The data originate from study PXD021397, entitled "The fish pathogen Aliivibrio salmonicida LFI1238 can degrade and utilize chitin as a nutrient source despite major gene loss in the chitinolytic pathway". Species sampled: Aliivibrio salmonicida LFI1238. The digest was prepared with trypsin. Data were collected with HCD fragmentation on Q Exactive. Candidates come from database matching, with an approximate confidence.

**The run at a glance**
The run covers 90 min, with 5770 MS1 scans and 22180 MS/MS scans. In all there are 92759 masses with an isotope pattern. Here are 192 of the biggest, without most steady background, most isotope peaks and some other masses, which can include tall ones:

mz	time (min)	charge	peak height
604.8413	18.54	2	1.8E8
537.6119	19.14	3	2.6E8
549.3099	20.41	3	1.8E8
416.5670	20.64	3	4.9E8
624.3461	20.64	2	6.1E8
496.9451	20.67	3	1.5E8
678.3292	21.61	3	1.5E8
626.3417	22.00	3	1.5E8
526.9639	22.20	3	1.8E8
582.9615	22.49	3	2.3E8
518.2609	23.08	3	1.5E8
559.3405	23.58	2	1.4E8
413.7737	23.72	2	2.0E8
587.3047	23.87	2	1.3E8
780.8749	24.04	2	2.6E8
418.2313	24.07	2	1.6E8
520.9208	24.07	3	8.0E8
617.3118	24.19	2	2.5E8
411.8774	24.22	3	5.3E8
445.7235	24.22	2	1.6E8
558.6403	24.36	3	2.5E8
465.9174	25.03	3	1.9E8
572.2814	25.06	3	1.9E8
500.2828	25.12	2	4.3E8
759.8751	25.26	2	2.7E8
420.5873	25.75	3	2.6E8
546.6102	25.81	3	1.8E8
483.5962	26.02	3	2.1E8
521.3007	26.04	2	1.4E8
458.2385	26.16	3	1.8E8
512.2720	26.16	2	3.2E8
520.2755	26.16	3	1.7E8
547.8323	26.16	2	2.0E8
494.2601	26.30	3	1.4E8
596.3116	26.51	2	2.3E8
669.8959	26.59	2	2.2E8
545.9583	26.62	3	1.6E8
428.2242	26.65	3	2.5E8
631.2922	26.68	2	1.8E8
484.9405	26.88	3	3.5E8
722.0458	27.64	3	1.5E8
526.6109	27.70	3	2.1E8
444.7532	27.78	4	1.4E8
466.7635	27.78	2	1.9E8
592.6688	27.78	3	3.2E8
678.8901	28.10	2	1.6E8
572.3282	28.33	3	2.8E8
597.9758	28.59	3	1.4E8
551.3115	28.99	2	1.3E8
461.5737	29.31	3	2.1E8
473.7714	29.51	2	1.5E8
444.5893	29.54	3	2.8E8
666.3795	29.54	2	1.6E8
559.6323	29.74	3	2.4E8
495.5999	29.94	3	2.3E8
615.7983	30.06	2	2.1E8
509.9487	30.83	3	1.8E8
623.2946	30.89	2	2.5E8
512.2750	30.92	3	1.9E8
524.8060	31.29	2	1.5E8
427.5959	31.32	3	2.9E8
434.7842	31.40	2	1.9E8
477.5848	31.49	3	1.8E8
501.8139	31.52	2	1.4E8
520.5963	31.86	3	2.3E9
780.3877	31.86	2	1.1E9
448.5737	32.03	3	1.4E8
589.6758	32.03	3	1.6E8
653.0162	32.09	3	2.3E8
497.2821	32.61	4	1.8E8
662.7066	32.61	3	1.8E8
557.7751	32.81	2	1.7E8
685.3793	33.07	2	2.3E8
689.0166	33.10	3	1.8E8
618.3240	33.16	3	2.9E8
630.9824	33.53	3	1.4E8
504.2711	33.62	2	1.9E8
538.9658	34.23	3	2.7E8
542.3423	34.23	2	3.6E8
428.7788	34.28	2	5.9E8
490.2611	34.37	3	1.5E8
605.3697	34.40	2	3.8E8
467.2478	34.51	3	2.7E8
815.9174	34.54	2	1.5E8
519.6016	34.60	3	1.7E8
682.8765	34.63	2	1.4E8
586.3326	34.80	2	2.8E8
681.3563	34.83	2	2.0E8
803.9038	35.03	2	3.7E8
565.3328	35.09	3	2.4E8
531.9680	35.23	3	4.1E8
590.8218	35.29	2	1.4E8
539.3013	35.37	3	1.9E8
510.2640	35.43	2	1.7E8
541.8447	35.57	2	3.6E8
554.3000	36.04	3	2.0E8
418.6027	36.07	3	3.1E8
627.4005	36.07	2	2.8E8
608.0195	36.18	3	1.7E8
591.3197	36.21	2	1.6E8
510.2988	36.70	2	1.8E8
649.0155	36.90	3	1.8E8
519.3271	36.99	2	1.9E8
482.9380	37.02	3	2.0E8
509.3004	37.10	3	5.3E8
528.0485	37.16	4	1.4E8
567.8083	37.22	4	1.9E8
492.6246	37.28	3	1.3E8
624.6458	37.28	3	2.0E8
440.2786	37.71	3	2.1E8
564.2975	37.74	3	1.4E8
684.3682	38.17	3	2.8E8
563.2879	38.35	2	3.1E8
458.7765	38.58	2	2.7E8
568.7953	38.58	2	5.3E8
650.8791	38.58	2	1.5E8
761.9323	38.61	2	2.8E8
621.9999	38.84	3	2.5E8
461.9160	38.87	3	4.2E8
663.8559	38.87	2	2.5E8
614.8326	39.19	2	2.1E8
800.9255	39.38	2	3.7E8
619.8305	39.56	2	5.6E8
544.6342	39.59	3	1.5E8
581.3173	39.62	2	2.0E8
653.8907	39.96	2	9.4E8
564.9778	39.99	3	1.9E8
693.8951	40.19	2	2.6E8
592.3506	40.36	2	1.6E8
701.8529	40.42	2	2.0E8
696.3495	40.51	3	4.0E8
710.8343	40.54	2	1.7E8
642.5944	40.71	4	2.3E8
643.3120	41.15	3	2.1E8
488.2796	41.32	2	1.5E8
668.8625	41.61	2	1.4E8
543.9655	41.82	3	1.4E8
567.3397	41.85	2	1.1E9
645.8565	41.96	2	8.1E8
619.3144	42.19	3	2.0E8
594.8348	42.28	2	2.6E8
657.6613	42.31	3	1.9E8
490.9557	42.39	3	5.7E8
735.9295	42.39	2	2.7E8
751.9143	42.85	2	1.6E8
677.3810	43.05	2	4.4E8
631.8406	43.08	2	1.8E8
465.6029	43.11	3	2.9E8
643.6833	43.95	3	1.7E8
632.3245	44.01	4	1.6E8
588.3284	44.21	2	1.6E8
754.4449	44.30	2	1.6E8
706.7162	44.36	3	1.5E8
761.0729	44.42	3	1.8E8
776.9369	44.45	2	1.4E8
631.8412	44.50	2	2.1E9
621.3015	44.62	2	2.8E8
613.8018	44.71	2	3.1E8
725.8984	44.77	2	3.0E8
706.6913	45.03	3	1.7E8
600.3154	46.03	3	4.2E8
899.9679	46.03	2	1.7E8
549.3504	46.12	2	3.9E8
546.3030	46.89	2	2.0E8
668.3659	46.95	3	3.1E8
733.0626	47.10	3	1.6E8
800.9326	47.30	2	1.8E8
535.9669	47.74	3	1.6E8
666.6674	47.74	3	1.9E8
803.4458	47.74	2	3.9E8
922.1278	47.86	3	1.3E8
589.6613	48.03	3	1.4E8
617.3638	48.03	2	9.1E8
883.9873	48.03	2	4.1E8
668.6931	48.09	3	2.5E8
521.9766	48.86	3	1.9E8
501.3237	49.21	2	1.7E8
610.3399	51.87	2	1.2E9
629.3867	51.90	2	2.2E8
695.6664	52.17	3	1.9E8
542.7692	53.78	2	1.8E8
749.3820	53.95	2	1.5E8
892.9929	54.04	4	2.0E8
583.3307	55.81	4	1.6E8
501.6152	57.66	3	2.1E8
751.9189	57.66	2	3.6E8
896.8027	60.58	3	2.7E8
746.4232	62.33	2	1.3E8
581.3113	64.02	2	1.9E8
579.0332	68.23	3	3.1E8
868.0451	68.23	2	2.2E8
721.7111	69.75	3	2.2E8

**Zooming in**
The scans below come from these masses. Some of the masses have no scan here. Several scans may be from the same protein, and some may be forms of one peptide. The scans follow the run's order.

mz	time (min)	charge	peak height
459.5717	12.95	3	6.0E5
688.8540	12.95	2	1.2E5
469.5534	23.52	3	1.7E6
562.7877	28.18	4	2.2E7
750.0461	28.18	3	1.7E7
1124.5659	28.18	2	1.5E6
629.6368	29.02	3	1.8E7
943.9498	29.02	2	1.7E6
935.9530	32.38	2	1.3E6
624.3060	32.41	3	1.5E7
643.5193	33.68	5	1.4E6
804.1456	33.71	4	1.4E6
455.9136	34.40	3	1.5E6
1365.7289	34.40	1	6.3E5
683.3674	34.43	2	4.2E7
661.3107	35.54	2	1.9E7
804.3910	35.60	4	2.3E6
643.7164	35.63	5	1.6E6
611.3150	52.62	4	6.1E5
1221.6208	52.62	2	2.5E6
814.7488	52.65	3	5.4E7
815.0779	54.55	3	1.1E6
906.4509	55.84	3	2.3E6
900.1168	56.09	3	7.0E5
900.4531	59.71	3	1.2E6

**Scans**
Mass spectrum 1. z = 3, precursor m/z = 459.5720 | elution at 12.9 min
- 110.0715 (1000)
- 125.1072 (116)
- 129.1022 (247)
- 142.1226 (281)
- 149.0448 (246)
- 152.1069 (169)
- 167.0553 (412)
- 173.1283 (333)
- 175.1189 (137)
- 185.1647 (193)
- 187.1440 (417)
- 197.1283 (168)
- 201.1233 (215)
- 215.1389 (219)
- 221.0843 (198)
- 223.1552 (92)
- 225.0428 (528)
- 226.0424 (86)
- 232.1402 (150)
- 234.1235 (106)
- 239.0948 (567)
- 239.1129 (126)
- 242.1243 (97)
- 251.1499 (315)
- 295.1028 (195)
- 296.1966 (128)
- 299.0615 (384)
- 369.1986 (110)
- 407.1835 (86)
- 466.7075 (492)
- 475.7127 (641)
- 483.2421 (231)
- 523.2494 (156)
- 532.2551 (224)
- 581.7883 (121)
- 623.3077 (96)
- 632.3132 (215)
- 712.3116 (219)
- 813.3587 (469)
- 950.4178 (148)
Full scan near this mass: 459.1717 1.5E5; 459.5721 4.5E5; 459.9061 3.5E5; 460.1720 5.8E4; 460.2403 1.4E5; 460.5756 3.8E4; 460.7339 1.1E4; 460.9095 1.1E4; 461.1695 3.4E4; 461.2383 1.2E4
Matched peaks:
175.1189	y1
232.1402	y2
369.1986	y3
483.2421	y4
242.1243	y4^2+
712.3116	y6
813.3587	y7
407.1835	y7^2+
950.4178	y8
475.7127	y8^2+
532.2551	y9^2+
581.7883	y10^2+
632.3132	y11^2+
215.1389	b2
466.7075	y8-H2O^2+
523.2494	y9-H2O^2+
623.3077	y11-H2O^2+
197.1283	b2-H2O
296.1966	b3-H2O
187.1440	a2
173.1283	int. TV-CO
201.1233	int. TV
223.1552	int. LH-CO
239.1129	int. HT
251.1499	int. LH
110.0715	imm H
Suggested sequence: LTVLHTNDNHGR
Conf.: 99%

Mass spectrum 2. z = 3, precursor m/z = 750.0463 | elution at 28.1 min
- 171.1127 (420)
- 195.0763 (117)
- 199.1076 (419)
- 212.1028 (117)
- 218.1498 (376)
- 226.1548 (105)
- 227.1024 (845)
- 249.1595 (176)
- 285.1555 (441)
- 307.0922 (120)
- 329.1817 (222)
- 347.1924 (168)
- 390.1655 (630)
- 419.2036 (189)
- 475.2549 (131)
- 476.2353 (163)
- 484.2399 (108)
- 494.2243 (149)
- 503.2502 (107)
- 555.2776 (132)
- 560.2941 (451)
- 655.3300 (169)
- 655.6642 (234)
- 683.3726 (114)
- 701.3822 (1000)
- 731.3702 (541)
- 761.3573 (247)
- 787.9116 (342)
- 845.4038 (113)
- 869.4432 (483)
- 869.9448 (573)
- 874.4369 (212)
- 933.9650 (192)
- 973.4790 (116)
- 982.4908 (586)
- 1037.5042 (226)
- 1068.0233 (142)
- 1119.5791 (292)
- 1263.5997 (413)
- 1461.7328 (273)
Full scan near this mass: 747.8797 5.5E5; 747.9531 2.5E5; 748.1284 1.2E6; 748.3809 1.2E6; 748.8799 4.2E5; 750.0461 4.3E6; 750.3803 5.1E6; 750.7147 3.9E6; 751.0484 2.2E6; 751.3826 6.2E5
Matched peaks:
218.1498	y2
347.1924	y3
476.2353	y4
701.3822	y6
1119.5791	y9
560.2941	y9^2+
1461.7328	y13
731.3702	y13^2+
787.9116	y14^2+
869.4432	y15^2+
933.9650	y16^2+
982.4908	y17^2+
655.3300	y17^3+
1068.0233	y19^2+
171.1127	b2
285.1555	b3
329.1817	y3-H2O
683.3726	y6-H2O
973.4790	y17-H2O^2+
494.2243	b5-NH3
199.1076	int. PE-CO
212.1028	int. NP
226.1548	int. PK
227.1024	int. PE
390.1655	int. PEY
419.2036	int. DFR
484.2399	int. PKEE
503.2502	int. PEYI
555.2776	int. PKEEA
655.6642	y17^3+ isotope
869.9448	y15^2+ isotope
Suggested sequence: IGNPEYIGGIDFRDPKEEAK
Conf.: 99%

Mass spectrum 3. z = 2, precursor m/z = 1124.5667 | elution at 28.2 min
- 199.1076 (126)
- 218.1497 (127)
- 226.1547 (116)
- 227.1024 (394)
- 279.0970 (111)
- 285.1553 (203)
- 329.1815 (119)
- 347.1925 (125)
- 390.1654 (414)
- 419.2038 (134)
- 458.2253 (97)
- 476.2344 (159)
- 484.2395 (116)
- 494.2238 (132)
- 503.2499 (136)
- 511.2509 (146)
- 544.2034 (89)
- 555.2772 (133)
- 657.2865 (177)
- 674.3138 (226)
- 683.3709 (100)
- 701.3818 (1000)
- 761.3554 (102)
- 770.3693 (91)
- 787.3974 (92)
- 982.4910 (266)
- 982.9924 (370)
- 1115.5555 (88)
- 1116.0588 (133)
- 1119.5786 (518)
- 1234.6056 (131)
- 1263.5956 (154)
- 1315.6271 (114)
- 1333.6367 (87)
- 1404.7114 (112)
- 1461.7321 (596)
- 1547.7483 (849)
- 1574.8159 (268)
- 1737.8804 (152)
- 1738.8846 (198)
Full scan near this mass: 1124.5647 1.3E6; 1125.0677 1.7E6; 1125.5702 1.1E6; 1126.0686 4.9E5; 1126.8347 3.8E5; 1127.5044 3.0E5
The same neutral mass as scan 2, in a different charge state and at about the same time. The peaks in common include scan 2's b3, y2, y3, y4, y6, y9, y13 and y17^2+.
Matched peaks:
218.1497	y2
347.1925	y3
476.2344	y4
701.3818	y6
1119.5786	y9
1234.6056	y10
1404.7114	y12
1461.7321	y13
1574.8159	y14
1737.8804	y15
982.4910	y17^2+
285.1553	b3
511.2509	b5
674.3138	b6
787.3974	b7
1547.7483	b14
329.1815	y3-H2O
458.2253	y4-H2O
683.3709	y6-H2O
494.2238	b5-NH3
657.2865	b6-NH3
770.3693	b7-NH3
1115.5555	prec-H2O^2+
1116.0588	prec-NH3^2+
199.1076	int. PE-CO
226.1547	int. PK
227.1024	int. PE
390.1654	int. PEY
419.2038	int. DFR
484.2395	int. PKEE
503.2499	int. PEYI
555.2772	int. PKEEA
982.9924	y17^2+ isotope
1738.8846	y15 isotope
Suggested sequence: IGNPEYIGGIDFRDPKEEAK
Conf.: 99%

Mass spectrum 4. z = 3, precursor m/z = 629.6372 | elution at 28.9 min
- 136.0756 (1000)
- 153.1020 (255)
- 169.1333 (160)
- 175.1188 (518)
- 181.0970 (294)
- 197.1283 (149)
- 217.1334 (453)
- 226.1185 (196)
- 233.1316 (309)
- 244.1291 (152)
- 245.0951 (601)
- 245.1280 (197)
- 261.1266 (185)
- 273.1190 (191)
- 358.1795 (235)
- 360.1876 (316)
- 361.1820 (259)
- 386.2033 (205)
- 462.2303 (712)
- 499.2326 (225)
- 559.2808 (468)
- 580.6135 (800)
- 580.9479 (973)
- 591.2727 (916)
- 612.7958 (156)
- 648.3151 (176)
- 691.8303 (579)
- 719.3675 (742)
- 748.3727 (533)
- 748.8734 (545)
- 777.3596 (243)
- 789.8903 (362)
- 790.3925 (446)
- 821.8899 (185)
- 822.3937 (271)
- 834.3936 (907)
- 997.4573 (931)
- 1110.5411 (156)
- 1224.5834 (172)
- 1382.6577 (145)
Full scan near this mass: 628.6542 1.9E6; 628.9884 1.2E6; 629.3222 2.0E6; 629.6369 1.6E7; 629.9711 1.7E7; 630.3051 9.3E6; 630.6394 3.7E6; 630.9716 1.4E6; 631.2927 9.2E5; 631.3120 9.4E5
Matched peaks:
175.1188	y1
361.1820	y3
181.0970	y3^2+
462.2303	y4
591.2727	y5
719.3675	y6
360.1876	y6^2+
834.3936	y7
997.4573	y8
499.2326	y8^2+
1110.5411	y9
1224.5834	y10
612.7958	y10^2+
648.3151	y11^2+
1382.6577	y12
691.8303	y12^2+
748.3727	y13^2+
821.8899	y14^2+
580.6135	y15^3+
245.1280	b2
777.3596	b7
789.8903	y14-CH4SO^2+
217.1334	a2
233.1316	int. M[Oxidation]L-CO
244.1291	int. DK
245.0951	int. PM[Oxidation]
261.1266	int. M[Oxidation]L
273.1190	int. SAN
358.1795	int. PM[Oxidation]L
386.2033	int. LSAN
136.0756	imm Y
580.9479	y15^3+ isotope
748.8734	y13^2+ isotope
790.3925	y14-CH4SO^2+ isotope
822.3937	y14^2+ isotope
Suggested sequence: FPM[Oxidation]LSANIYDKETGER
Conf.: 99%

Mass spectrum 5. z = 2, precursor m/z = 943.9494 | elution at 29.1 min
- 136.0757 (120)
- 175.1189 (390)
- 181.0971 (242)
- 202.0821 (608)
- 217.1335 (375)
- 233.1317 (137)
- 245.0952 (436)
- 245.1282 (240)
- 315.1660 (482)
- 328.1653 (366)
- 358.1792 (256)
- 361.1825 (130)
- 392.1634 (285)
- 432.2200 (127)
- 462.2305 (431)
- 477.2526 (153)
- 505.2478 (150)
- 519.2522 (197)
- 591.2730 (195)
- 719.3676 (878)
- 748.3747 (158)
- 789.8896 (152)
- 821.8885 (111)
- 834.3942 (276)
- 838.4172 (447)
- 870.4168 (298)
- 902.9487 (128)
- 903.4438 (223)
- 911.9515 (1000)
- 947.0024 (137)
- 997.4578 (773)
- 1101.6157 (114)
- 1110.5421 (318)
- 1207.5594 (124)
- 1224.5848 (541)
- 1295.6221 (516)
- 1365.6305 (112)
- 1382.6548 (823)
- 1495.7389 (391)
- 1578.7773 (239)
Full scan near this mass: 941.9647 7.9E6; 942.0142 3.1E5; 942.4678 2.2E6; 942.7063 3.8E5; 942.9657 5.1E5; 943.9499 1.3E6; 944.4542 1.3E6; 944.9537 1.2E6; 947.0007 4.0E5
The same neutral mass as scan 4, in a different charge state and at about the same time. Recurring here: scan 4's y6, y7, y8, y9, y10, y12, y13^2+ and y14^2+.
Matched peaks:
175.1189	y1
361.1825	y3
462.2305	y4
591.2730	y5
719.3676	y6
834.3942	y7
997.4578	y8
1110.5421	y9
1224.5848	y10
1295.6221	y11
1382.6548	y12
1495.7389	y13
748.3747	y13^2+
821.8885	y14^2+
870.4168	y15^2+
245.1282	b2
392.1634	b3
505.2478	b4
1207.5594	y10-NH3
1365.6305	y12-NH3
1578.7773	y14-CH4SO
789.8896	y14-CH4SO^2+
838.4172	y15-CH4SO^2+
328.1653	b3-CH4SO
217.1335	a2
477.2526	a4
911.9515	prec-CH4SO^2+
245.0952	int. PM[Oxidation]
358.1792	int. PM[Oxidation]L
136.0757	imm Y
Suggested sequence: FPM[Oxidation]LSANIYDKETGER
Conf.: 99%

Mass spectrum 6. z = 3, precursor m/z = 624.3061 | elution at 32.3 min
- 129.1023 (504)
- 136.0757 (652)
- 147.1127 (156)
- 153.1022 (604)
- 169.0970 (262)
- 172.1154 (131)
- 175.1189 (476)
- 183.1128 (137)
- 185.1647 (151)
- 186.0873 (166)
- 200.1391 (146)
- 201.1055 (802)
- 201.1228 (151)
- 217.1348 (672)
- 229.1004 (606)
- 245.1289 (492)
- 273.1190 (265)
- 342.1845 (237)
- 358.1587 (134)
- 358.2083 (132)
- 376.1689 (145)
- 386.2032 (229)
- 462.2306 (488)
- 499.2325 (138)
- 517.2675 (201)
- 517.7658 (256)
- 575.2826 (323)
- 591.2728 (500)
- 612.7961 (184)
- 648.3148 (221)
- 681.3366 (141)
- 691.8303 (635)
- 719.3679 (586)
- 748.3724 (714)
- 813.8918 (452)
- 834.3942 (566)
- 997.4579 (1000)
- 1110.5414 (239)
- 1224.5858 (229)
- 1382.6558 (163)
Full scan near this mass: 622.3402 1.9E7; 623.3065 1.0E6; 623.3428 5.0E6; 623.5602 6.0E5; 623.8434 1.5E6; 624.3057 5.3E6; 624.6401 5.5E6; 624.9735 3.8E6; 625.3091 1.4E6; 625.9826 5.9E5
Relative to scan 5, this peptide measures about 15.99 Da lighter. Shared peaks include scan 5's y5, y6, y7, y8, y9, y10, y12 and y13^2+. Shifted by that mass, divided by the ion's charge: scan 5's b3 to 376.1689, y14^2+ to 813.8918.
Matched peaks:
175.1189	y1
462.2306	y4
591.2728	y5
719.3679	y6
834.3942	y7
997.4579	y8
499.2325	y8^2+
1110.5414	y9
1224.5858	y10
612.7961	y10^2+
648.3148	y11^2+
1382.6558	y12
691.8303	y12^2+
748.3724	y13^2+
813.8918	y14^2+
575.2826	y15^3+
245.1289	b2
376.1689	b3
358.1587	b3-H2O
217.1348	a2
183.1128	int. LS-H2O
186.0873	int. AN
201.1055	int. PM-CO
201.1228	int. LS
229.1004	int. PM
273.1190	int. SAN
342.1845	int. PML
386.2032	int. LSAN
136.0757	imm Y
Suggested sequence: FPMLSANIYDKETGER
Conf.: 99%

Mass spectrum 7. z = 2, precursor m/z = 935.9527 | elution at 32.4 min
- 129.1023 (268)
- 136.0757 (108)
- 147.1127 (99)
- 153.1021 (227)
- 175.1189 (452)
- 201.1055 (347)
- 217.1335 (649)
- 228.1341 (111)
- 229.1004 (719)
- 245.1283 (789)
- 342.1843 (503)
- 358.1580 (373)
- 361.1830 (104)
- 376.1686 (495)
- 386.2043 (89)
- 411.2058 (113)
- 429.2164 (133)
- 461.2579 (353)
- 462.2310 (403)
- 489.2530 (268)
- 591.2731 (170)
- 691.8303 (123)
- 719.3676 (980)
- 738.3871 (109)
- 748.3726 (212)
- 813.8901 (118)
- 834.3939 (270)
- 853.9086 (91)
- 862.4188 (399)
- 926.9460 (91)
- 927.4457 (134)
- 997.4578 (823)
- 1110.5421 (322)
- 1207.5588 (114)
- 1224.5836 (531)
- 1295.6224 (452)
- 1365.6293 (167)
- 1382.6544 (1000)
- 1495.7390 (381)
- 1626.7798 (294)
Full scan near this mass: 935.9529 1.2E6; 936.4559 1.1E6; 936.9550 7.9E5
The same neutral mass as scan 6, at another charge and at about the same time. Recurring here: that scan's y7, y8, y9, y10, y12, y12^2+, y13^2+ and y14^2+.
Matched peaks:
175.1189	y1
361.1830	y3
462.2310	y4
591.2731	y5
719.3676	y6
834.3939	y7
997.4578	y8
1110.5421	y9
1224.5836	y10
1295.6224	y11
1382.6544	y12
691.8303	y12^2+
1495.7390	y13
748.3726	y13^2+
1626.7798	y14
813.8901	y14^2+
862.4188	y15^2+
245.1283	b2
376.1686	b3
489.2530	b4
1207.5588	y10-NH3
1365.6293	y12-NH3
853.9086	y15-NH3^2+
358.1580	b3-H2O
217.1335	a2
461.2579	a4
926.9460	prec-H2O^2+
927.4457	prec-NH3^2+
201.1055	int. PM-CO
228.1341	int. NI
229.1004	int. PM
342.1843	int. PML
386.2043	int. LSAN
429.2164	int. PMLS
136.0757	imm Y
Suggested sequence: FPMLSANIYDKETGER
Conf.: 99%

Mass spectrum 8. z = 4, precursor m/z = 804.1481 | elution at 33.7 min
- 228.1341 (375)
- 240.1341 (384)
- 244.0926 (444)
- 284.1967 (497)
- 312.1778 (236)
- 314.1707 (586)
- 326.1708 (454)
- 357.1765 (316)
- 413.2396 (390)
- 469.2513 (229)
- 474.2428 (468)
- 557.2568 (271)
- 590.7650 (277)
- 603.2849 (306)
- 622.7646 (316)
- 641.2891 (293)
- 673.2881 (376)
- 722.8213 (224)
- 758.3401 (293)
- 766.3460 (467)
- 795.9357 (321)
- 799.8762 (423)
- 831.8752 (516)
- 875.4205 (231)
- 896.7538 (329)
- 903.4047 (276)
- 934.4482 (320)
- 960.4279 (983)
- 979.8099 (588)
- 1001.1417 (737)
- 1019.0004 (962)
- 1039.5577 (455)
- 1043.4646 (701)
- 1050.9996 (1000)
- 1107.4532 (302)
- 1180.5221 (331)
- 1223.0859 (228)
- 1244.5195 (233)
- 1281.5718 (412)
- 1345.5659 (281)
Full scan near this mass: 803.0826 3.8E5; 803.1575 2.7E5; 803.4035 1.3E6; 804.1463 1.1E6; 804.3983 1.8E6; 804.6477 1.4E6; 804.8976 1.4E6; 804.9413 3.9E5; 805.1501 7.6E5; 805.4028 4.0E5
Matched peaks:
474.2428	y4
603.2849	y5
766.3460	y6
903.4047	y7
960.4279	y8
1107.4532	y9
1244.5195	y10
622.7646	y10^2+
1345.5659	y11
673.2881	y11^2+
722.8213	y12^2+
758.3401	y13^2+
831.8752	y14^2+
1050.9996	y18^2+
1223.0859	y21^2+
896.7538	y23^3+
934.4482	y24^3+
1001.1417	y26^3+
284.1967	b3
413.2396	b4
1043.4646	y9-CH4SO
1180.5221	y10-CH4SO
590.7650	y10-CH4SO^2+
1281.5718	y11-CH4SO
641.2891	y11-CH4SO^2+
799.8762	y14-CH4SO^2+
1019.0004	y18-CH4SO^2+
228.1341	int. LN
244.0926	int. NE
314.1707	int. IAE
326.1708	int. PDL
357.1765	int. ELN
Suggested sequence: VIAELNESEKPDLIFAVTHM[Oxidation]GHYENGQR
Conf.: 99%

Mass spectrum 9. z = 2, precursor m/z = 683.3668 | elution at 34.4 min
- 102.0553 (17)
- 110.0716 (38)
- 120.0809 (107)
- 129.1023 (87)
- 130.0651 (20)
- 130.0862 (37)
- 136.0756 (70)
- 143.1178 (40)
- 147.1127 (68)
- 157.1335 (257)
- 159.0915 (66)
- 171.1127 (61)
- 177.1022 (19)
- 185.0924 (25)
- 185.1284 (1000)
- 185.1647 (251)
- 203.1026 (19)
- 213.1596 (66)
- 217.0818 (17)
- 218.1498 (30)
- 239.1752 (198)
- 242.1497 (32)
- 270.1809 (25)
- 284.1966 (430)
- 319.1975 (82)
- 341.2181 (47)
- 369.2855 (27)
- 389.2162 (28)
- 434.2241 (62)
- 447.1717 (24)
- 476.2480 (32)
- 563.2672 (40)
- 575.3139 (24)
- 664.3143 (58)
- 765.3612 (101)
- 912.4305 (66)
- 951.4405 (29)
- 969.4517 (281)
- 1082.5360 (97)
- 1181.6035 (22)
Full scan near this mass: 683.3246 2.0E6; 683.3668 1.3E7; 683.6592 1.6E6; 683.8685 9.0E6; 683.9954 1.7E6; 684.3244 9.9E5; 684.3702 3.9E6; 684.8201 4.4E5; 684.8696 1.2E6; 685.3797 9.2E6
Matched peaks:
147.1127	y1
218.1498	y2
319.1975	y3
434.2241	y4
563.2672	y5
664.3143	y6
765.3612	y7
912.4305	y8
969.4517	y9
1082.5360	y10
1181.6035	y11
185.1284	b2
284.1966	b3
129.1023	y1-H2O
130.0862	y1-NH3
951.4405	y9-H2O
157.1335	a2
143.1178	int. AV-CO
171.1127	int. AV
185.0924	int. TT-H2O
185.1647	int. VI-CO
203.1026	int. TT
213.1596	int. VI
217.0818	int. DT
270.1809	int. VIG
341.2181	int. AVIG
447.1717	int. TTED
102.0553	imm E
120.0809	imm F
Suggested sequence: IAVIGFTTEDTAK
Conf.: 99%

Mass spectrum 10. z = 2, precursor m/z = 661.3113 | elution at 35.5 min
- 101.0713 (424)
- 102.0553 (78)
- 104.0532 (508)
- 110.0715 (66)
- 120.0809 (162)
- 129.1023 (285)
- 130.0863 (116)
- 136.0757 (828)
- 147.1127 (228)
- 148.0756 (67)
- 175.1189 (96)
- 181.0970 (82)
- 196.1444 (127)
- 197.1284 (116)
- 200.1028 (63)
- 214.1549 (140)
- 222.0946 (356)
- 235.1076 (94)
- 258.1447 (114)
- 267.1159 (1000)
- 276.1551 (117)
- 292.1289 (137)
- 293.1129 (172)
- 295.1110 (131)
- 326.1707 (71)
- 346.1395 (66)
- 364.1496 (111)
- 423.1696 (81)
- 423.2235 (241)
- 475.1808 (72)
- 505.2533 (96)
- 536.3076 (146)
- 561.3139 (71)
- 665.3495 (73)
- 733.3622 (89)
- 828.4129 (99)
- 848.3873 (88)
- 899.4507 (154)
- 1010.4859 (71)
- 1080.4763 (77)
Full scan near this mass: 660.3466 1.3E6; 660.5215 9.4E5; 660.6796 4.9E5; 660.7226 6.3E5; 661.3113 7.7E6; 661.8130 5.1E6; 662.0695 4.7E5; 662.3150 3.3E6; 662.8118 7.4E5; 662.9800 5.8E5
Matched peaks:
147.1127	y1
276.1551	y2
423.2235	y3
536.3076	y4
665.3495	y5
828.4129	y6
899.4507	y7
295.1110	b2
423.1696	b3
129.1023	y1-H2O
130.0863	y1-NH3
258.1447	y2-H2O
1010.4859	y8-NH3
505.2533	y8-H2O^2+
267.1159	a2
200.1028	int. QA
235.1076	int. AY
292.1289	int. YQ
293.1129	int. YE
346.1395	int. AYE-H2O
364.1496	int. AYE
101.0713	imm Q
102.0553	imm E
104.0532	imm M
120.0809	imm F
136.0757	imm Y
Suggested sequence: MYQAYEIFEK
Conf.: 99%

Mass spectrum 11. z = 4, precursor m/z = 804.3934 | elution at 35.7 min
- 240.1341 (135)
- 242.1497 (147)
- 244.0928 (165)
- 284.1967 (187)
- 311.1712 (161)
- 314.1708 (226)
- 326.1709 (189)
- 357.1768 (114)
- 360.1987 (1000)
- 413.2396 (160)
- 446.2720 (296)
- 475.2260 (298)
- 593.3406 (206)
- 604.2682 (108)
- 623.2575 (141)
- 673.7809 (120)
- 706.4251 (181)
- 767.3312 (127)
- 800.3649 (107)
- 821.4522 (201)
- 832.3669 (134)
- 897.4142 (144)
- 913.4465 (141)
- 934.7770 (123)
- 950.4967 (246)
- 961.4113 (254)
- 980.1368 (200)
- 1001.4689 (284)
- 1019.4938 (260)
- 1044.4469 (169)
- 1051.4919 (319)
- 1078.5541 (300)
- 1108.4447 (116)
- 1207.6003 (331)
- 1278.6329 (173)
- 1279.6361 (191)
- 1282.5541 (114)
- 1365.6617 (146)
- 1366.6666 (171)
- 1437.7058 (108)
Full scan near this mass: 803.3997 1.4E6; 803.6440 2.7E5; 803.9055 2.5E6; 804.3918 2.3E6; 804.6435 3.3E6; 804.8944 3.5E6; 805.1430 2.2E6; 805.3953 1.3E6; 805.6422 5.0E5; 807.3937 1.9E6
Relative to scan 8, the neutral mass is about 0.98 Da heavier. The peaks in common include scan 8's b3 and b4. Shifted by that mass: scan 8's y4 to 475.2260, y5 to 604.2682, y6 to 767.3312, y8 to 961.4113, y9 to 1108.4447.
Matched peaks:
360.1987	y3
475.2260	y4
604.2682	y5
767.3312	y6
961.4113	y8
1108.4447	y9
623.2575	y10^2+
673.7809	y11^2+
832.3669	y14^2+
1051.4919	y18^2+
934.7770	y24^3+
1001.4689	y26^3+
284.1967	b3
413.2396	b4
1044.4469	y9-CH4SO
1282.5541	y11-CH4SO
800.3649	y14-CH4SO^2+
1019.4938	y18-CH4SO^2+
244.0928	int. NE
314.1708	int. IAE
326.1709	int. PDL
357.1768	int. ELN
Suggested sequence: VIAELNESEKPDLIFAVTHM[Oxidation]GHYEN[Deamidated]GQR
Conf.: 90%

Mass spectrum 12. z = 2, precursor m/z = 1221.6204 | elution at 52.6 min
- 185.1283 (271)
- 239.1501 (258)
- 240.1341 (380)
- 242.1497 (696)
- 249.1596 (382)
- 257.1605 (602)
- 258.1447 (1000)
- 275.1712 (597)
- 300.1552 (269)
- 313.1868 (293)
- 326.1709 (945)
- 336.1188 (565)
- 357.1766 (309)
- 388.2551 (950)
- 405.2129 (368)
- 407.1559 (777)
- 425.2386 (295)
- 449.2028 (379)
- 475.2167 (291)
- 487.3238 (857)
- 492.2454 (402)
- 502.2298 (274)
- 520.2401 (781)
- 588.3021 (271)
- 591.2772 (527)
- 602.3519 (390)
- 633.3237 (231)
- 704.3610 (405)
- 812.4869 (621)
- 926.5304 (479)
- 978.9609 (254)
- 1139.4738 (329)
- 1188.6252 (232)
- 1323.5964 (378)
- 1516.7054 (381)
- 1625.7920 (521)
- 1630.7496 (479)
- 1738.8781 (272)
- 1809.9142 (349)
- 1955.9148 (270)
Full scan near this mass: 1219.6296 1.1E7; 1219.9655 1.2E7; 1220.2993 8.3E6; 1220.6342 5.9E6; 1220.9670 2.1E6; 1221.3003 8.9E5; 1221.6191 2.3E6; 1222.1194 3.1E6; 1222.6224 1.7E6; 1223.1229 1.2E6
Matched peaks:
275.1712	y2
388.2551	y3
487.3238	y4
602.3519	y5
812.4869	y7
926.5304	y8
1188.6252	y10
1625.7920	y14
1738.8781	y15
1809.9142	y16
449.2028	b4
520.2401	b5
633.3237	b6
704.3610	b7
1516.7054	b14
1630.7496	b15
1955.9148	b18
257.1605	y2-H2O
258.1447	y2-NH3
502.2298	b5-H2O
492.2454	a5
185.1283	int. AI
242.1497	int. LQ
300.1552	int. DAI
326.1709	int. PLD
336.1188	int. GYD
407.1559	int. GYDA
425.2386	int. PLDV
Suggested sequence: IGYDAIALGNHEFDNPLDVLQK
Conf.: 99%

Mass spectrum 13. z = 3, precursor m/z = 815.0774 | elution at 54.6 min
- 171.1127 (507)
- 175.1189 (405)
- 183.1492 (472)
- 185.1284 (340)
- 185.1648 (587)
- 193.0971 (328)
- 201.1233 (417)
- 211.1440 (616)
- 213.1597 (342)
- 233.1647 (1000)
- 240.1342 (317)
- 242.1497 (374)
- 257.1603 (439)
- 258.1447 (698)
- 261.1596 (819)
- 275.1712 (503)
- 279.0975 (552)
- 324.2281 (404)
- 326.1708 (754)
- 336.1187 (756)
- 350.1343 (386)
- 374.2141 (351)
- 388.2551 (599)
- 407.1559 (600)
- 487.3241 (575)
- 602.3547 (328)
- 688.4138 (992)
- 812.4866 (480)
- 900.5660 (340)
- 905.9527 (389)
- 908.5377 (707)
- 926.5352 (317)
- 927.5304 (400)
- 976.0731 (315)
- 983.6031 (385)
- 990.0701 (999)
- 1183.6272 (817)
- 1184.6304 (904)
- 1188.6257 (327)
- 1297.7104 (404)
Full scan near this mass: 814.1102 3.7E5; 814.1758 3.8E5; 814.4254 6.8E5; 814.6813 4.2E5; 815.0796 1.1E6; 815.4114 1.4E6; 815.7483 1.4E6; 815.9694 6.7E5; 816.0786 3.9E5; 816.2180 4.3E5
Compared with scan 12, the neutral mass is about 0.98 Da heavier. Recurring here: that scan's y2, y3, y4, y5, y7, y8 and y10.
Matched peaks:
275.1712	y2
388.2551	y3
487.3241	y4
602.3547	y5
812.4866	y7
926.5352	y8
1188.6257	y10
905.9527	y16^2+
171.1127	b2
257.1603	y2-H2O
258.1447	y2-NH3
242.1497	int. ALG
326.1708	int. PLD
336.1187	int. GYD
350.1343	int. YDA
407.1559	int. GYDA
Suggested sequence: IGYDAIALGN[Deamidated]HEFDNPLDVLQK
Conf.: 80%

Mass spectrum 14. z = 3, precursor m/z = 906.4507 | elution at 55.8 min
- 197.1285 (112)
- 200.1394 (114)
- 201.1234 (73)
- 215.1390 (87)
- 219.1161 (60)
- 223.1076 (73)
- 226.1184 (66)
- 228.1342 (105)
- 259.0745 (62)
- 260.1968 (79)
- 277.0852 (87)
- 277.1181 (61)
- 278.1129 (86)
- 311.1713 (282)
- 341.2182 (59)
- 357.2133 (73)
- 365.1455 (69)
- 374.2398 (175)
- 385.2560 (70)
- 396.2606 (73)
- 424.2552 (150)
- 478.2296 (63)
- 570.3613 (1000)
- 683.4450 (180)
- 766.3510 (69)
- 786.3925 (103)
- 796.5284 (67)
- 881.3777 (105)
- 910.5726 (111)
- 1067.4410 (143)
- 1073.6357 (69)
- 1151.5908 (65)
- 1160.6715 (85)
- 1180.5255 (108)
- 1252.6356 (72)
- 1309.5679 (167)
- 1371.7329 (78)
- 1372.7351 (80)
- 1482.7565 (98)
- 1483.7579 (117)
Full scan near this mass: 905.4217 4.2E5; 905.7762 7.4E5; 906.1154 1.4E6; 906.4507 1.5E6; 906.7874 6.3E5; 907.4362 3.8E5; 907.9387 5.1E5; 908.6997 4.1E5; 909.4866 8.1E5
Matched peaks:
260.1968	y2
374.2398	y3
570.3613	y5
683.4450	y6
796.5284	y7
910.5726	y8
1073.6357	y9
1160.6715	y10
766.3510	b6
881.3777	b7
1067.4410	b9
1180.5255	b10
1309.5679	b11
357.2133	y3-NH3
197.1285	int. PV
200.1394	int. NL-CO
228.1342	int. NL
259.0745	int. EM[Oxidation]-H2O
277.0852	int. EM[Oxidation]
277.1181	int. FE
278.1129	int. YN
311.1713	int. PVN
341.2182	int. NLI
365.1455	int. SYN
424.2552	int. IPVN
478.2296	int. SYNL
Suggested sequence: ADFEFRN[Deamidated]GELEM[Oxidation]VSYNLIPVNLK selected as M+2
Conf.: 90%

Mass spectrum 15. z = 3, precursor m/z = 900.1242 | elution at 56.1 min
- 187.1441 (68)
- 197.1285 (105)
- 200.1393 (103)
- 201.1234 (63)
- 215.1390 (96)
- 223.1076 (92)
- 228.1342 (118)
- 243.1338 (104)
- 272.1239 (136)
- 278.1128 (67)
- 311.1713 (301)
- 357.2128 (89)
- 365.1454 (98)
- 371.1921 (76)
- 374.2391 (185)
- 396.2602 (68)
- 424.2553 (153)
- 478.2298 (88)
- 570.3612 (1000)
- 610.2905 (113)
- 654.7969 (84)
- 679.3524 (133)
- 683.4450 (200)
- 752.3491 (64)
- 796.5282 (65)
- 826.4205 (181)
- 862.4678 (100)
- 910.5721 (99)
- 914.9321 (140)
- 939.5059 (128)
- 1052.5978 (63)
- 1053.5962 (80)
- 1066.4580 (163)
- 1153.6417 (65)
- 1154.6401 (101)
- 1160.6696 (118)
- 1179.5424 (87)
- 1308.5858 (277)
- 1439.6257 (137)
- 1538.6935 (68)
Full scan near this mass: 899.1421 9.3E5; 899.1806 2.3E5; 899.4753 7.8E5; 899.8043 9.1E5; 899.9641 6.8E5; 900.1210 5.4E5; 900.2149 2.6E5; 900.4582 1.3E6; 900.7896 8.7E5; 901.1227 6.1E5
Matched peaks:
374.2391	y3
570.3612	y5
683.4450	y6
796.5282	y7
910.5721	y8
1160.6696	y10
1066.4580	b9
1179.5424	b10
1308.5858	b11
654.7969	b11^2+
1439.6257	b12
1538.6935	b13
357.2128	y3-NH3
197.1285	int. PV
200.1393	int. NL-CO
215.1390	int. EL-CO
228.1342	int. NL
243.1338	int. EL
278.1128	int. YN
311.1713	int. PVN
365.1454	int. SYN
424.2553	int. IPVN
478.2298	int. SYNL
Suggested sequence: ADFEFRNGELEMVSYNLIPVNLK
Conf.: 90%

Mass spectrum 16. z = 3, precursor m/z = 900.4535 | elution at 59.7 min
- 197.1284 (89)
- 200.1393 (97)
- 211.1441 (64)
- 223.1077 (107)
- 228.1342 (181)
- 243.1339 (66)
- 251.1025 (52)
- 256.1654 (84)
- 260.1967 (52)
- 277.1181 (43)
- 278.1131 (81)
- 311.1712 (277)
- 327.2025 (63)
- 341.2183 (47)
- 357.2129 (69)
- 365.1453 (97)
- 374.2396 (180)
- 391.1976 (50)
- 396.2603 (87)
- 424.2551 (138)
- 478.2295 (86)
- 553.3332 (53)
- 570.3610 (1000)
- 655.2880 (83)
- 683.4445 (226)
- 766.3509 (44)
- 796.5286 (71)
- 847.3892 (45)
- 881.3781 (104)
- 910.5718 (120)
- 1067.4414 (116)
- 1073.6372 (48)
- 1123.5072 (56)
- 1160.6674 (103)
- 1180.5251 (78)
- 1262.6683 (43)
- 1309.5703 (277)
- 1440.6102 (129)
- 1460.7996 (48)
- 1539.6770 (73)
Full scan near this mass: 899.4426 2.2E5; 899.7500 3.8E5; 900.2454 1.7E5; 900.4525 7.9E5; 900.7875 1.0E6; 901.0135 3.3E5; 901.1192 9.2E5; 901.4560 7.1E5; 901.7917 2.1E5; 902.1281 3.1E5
Relative to scan 15, this peptide measures about 0.99 Da heavier. Recurring here: that scan's y3, y5, y6, y7, y8 and y10. Shifted by that mass, divided by the ion's charge: scan 15's b9 to 1067.4414, b10 to 1180.5251, b11 to 1309.5703, b11^2+ to 655.2880, b12 to 1440.6102.
Matched peaks:
260.1967	y2
374.2396	y3
570.3610	y5
683.4445	y6
796.5286	y7
910.5718	y8
1073.6372	y9
1160.6674	y10
766.3509	b6
881.3781	b7
1067.4414	b9
1180.5251	b10
1309.5703	b11
655.2880	b11^2+
1440.6102	b12
1539.6770	b13
357.2129	y3-NH3
553.3332	y5-NH3
197.1284	int. PV
200.1393	int. NL-CO
211.1441	int. IP
223.1077	int. SY-CO
228.1342	int. NL
243.1339	int. EL
251.1025	int. SY
277.1181	int. FE
278.1131	int. YN
311.1712	int. PVN
327.2025	int. VNL
341.2183	int. NLI
365.1453	int. SYN
391.1976	int. YNL
424.2551	int. IPVN
478.2295	int. SYNL
Suggested sequence: ADFEFRN[Deamidated]GELEMVSYNLIPVNLK
Conf.: 98%

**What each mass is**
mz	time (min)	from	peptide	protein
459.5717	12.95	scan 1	LTVLHTNDNHGR	nutA
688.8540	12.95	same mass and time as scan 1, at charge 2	LTVLHTNDNHGR	nutA
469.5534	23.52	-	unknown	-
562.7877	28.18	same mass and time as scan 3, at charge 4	IGNPEYIGGIDFRDPKEEAK	nutA
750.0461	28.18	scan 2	IGNPEYIGGIDFRDPKEEAK	nutA
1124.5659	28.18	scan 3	IGNPEYIGGIDFRDPKEEAK	nutA
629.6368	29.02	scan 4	FPM[Oxidation]LSANIYDKETGER	nutA
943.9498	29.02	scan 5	FPM[Oxidation]LSANIYDKETGER	nutA
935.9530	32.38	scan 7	FPMLSANIYDKETGER	nutA
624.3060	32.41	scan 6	FPMLSANIYDKETGER	nutA
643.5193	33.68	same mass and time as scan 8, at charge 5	VIAELNESEKPDLIFAVTHM[Oxidation]GHYENGQR	nutA
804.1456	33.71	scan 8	VIAELNESEKPDLIFAVTHM[Oxidation]GHYENGQR	nutA
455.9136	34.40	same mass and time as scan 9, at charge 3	IAVIGFTTEDTAK	nutA
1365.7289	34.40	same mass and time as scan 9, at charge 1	IAVIGFTTEDTAK	nutA
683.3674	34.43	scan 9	IAVIGFTTEDTAK	nutA
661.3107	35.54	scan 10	MYQAYEIFEK	nutA
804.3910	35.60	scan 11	VIAELNESEKPDLIFAVTHM[Oxidation]GHYEN[Deamidated]GQR	nutA
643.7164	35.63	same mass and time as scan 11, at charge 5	VIAELNESEKPDLIFAVTHM[Oxidation]GHYEN[Deamidated]GQR	nutA
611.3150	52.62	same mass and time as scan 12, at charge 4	IGYDAIALGNHEFDNPLDVLQK	nutA
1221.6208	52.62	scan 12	IGYDAIALGNHEFDNPLDVLQK	nutA
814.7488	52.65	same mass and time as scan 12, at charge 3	IGYDAIALGNHEFDNPLDVLQK	nutA
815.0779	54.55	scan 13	IGYDAIALGN[Deamidated]HEFDNPLDVLQK (uncertain)	nutA, if the peptide is right
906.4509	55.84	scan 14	ADFEFRN[Deamidated]GELEM[Oxidation]VSYNLIPVNLK selected as M+2	nutA
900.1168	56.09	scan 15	ADFEFRNGELEMVSYNLIPVNLK	nutA
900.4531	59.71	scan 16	ADFEFRN[Deamidated]GELEMVSYNLIPVNLK	nutA

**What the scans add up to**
- Scans 1, 2, 3, 4, 5, 6, 7, 8, 9, 10, 11, 12, 14, 15 and 16: 8 peptides of 5'-nucleotidase (nutA, B6EHI5). These scans cover residues 38-49, 111-132, 139-164, 169-201, 203-230 and 302-324 of its 553 residues. Scan 13 may belong here too.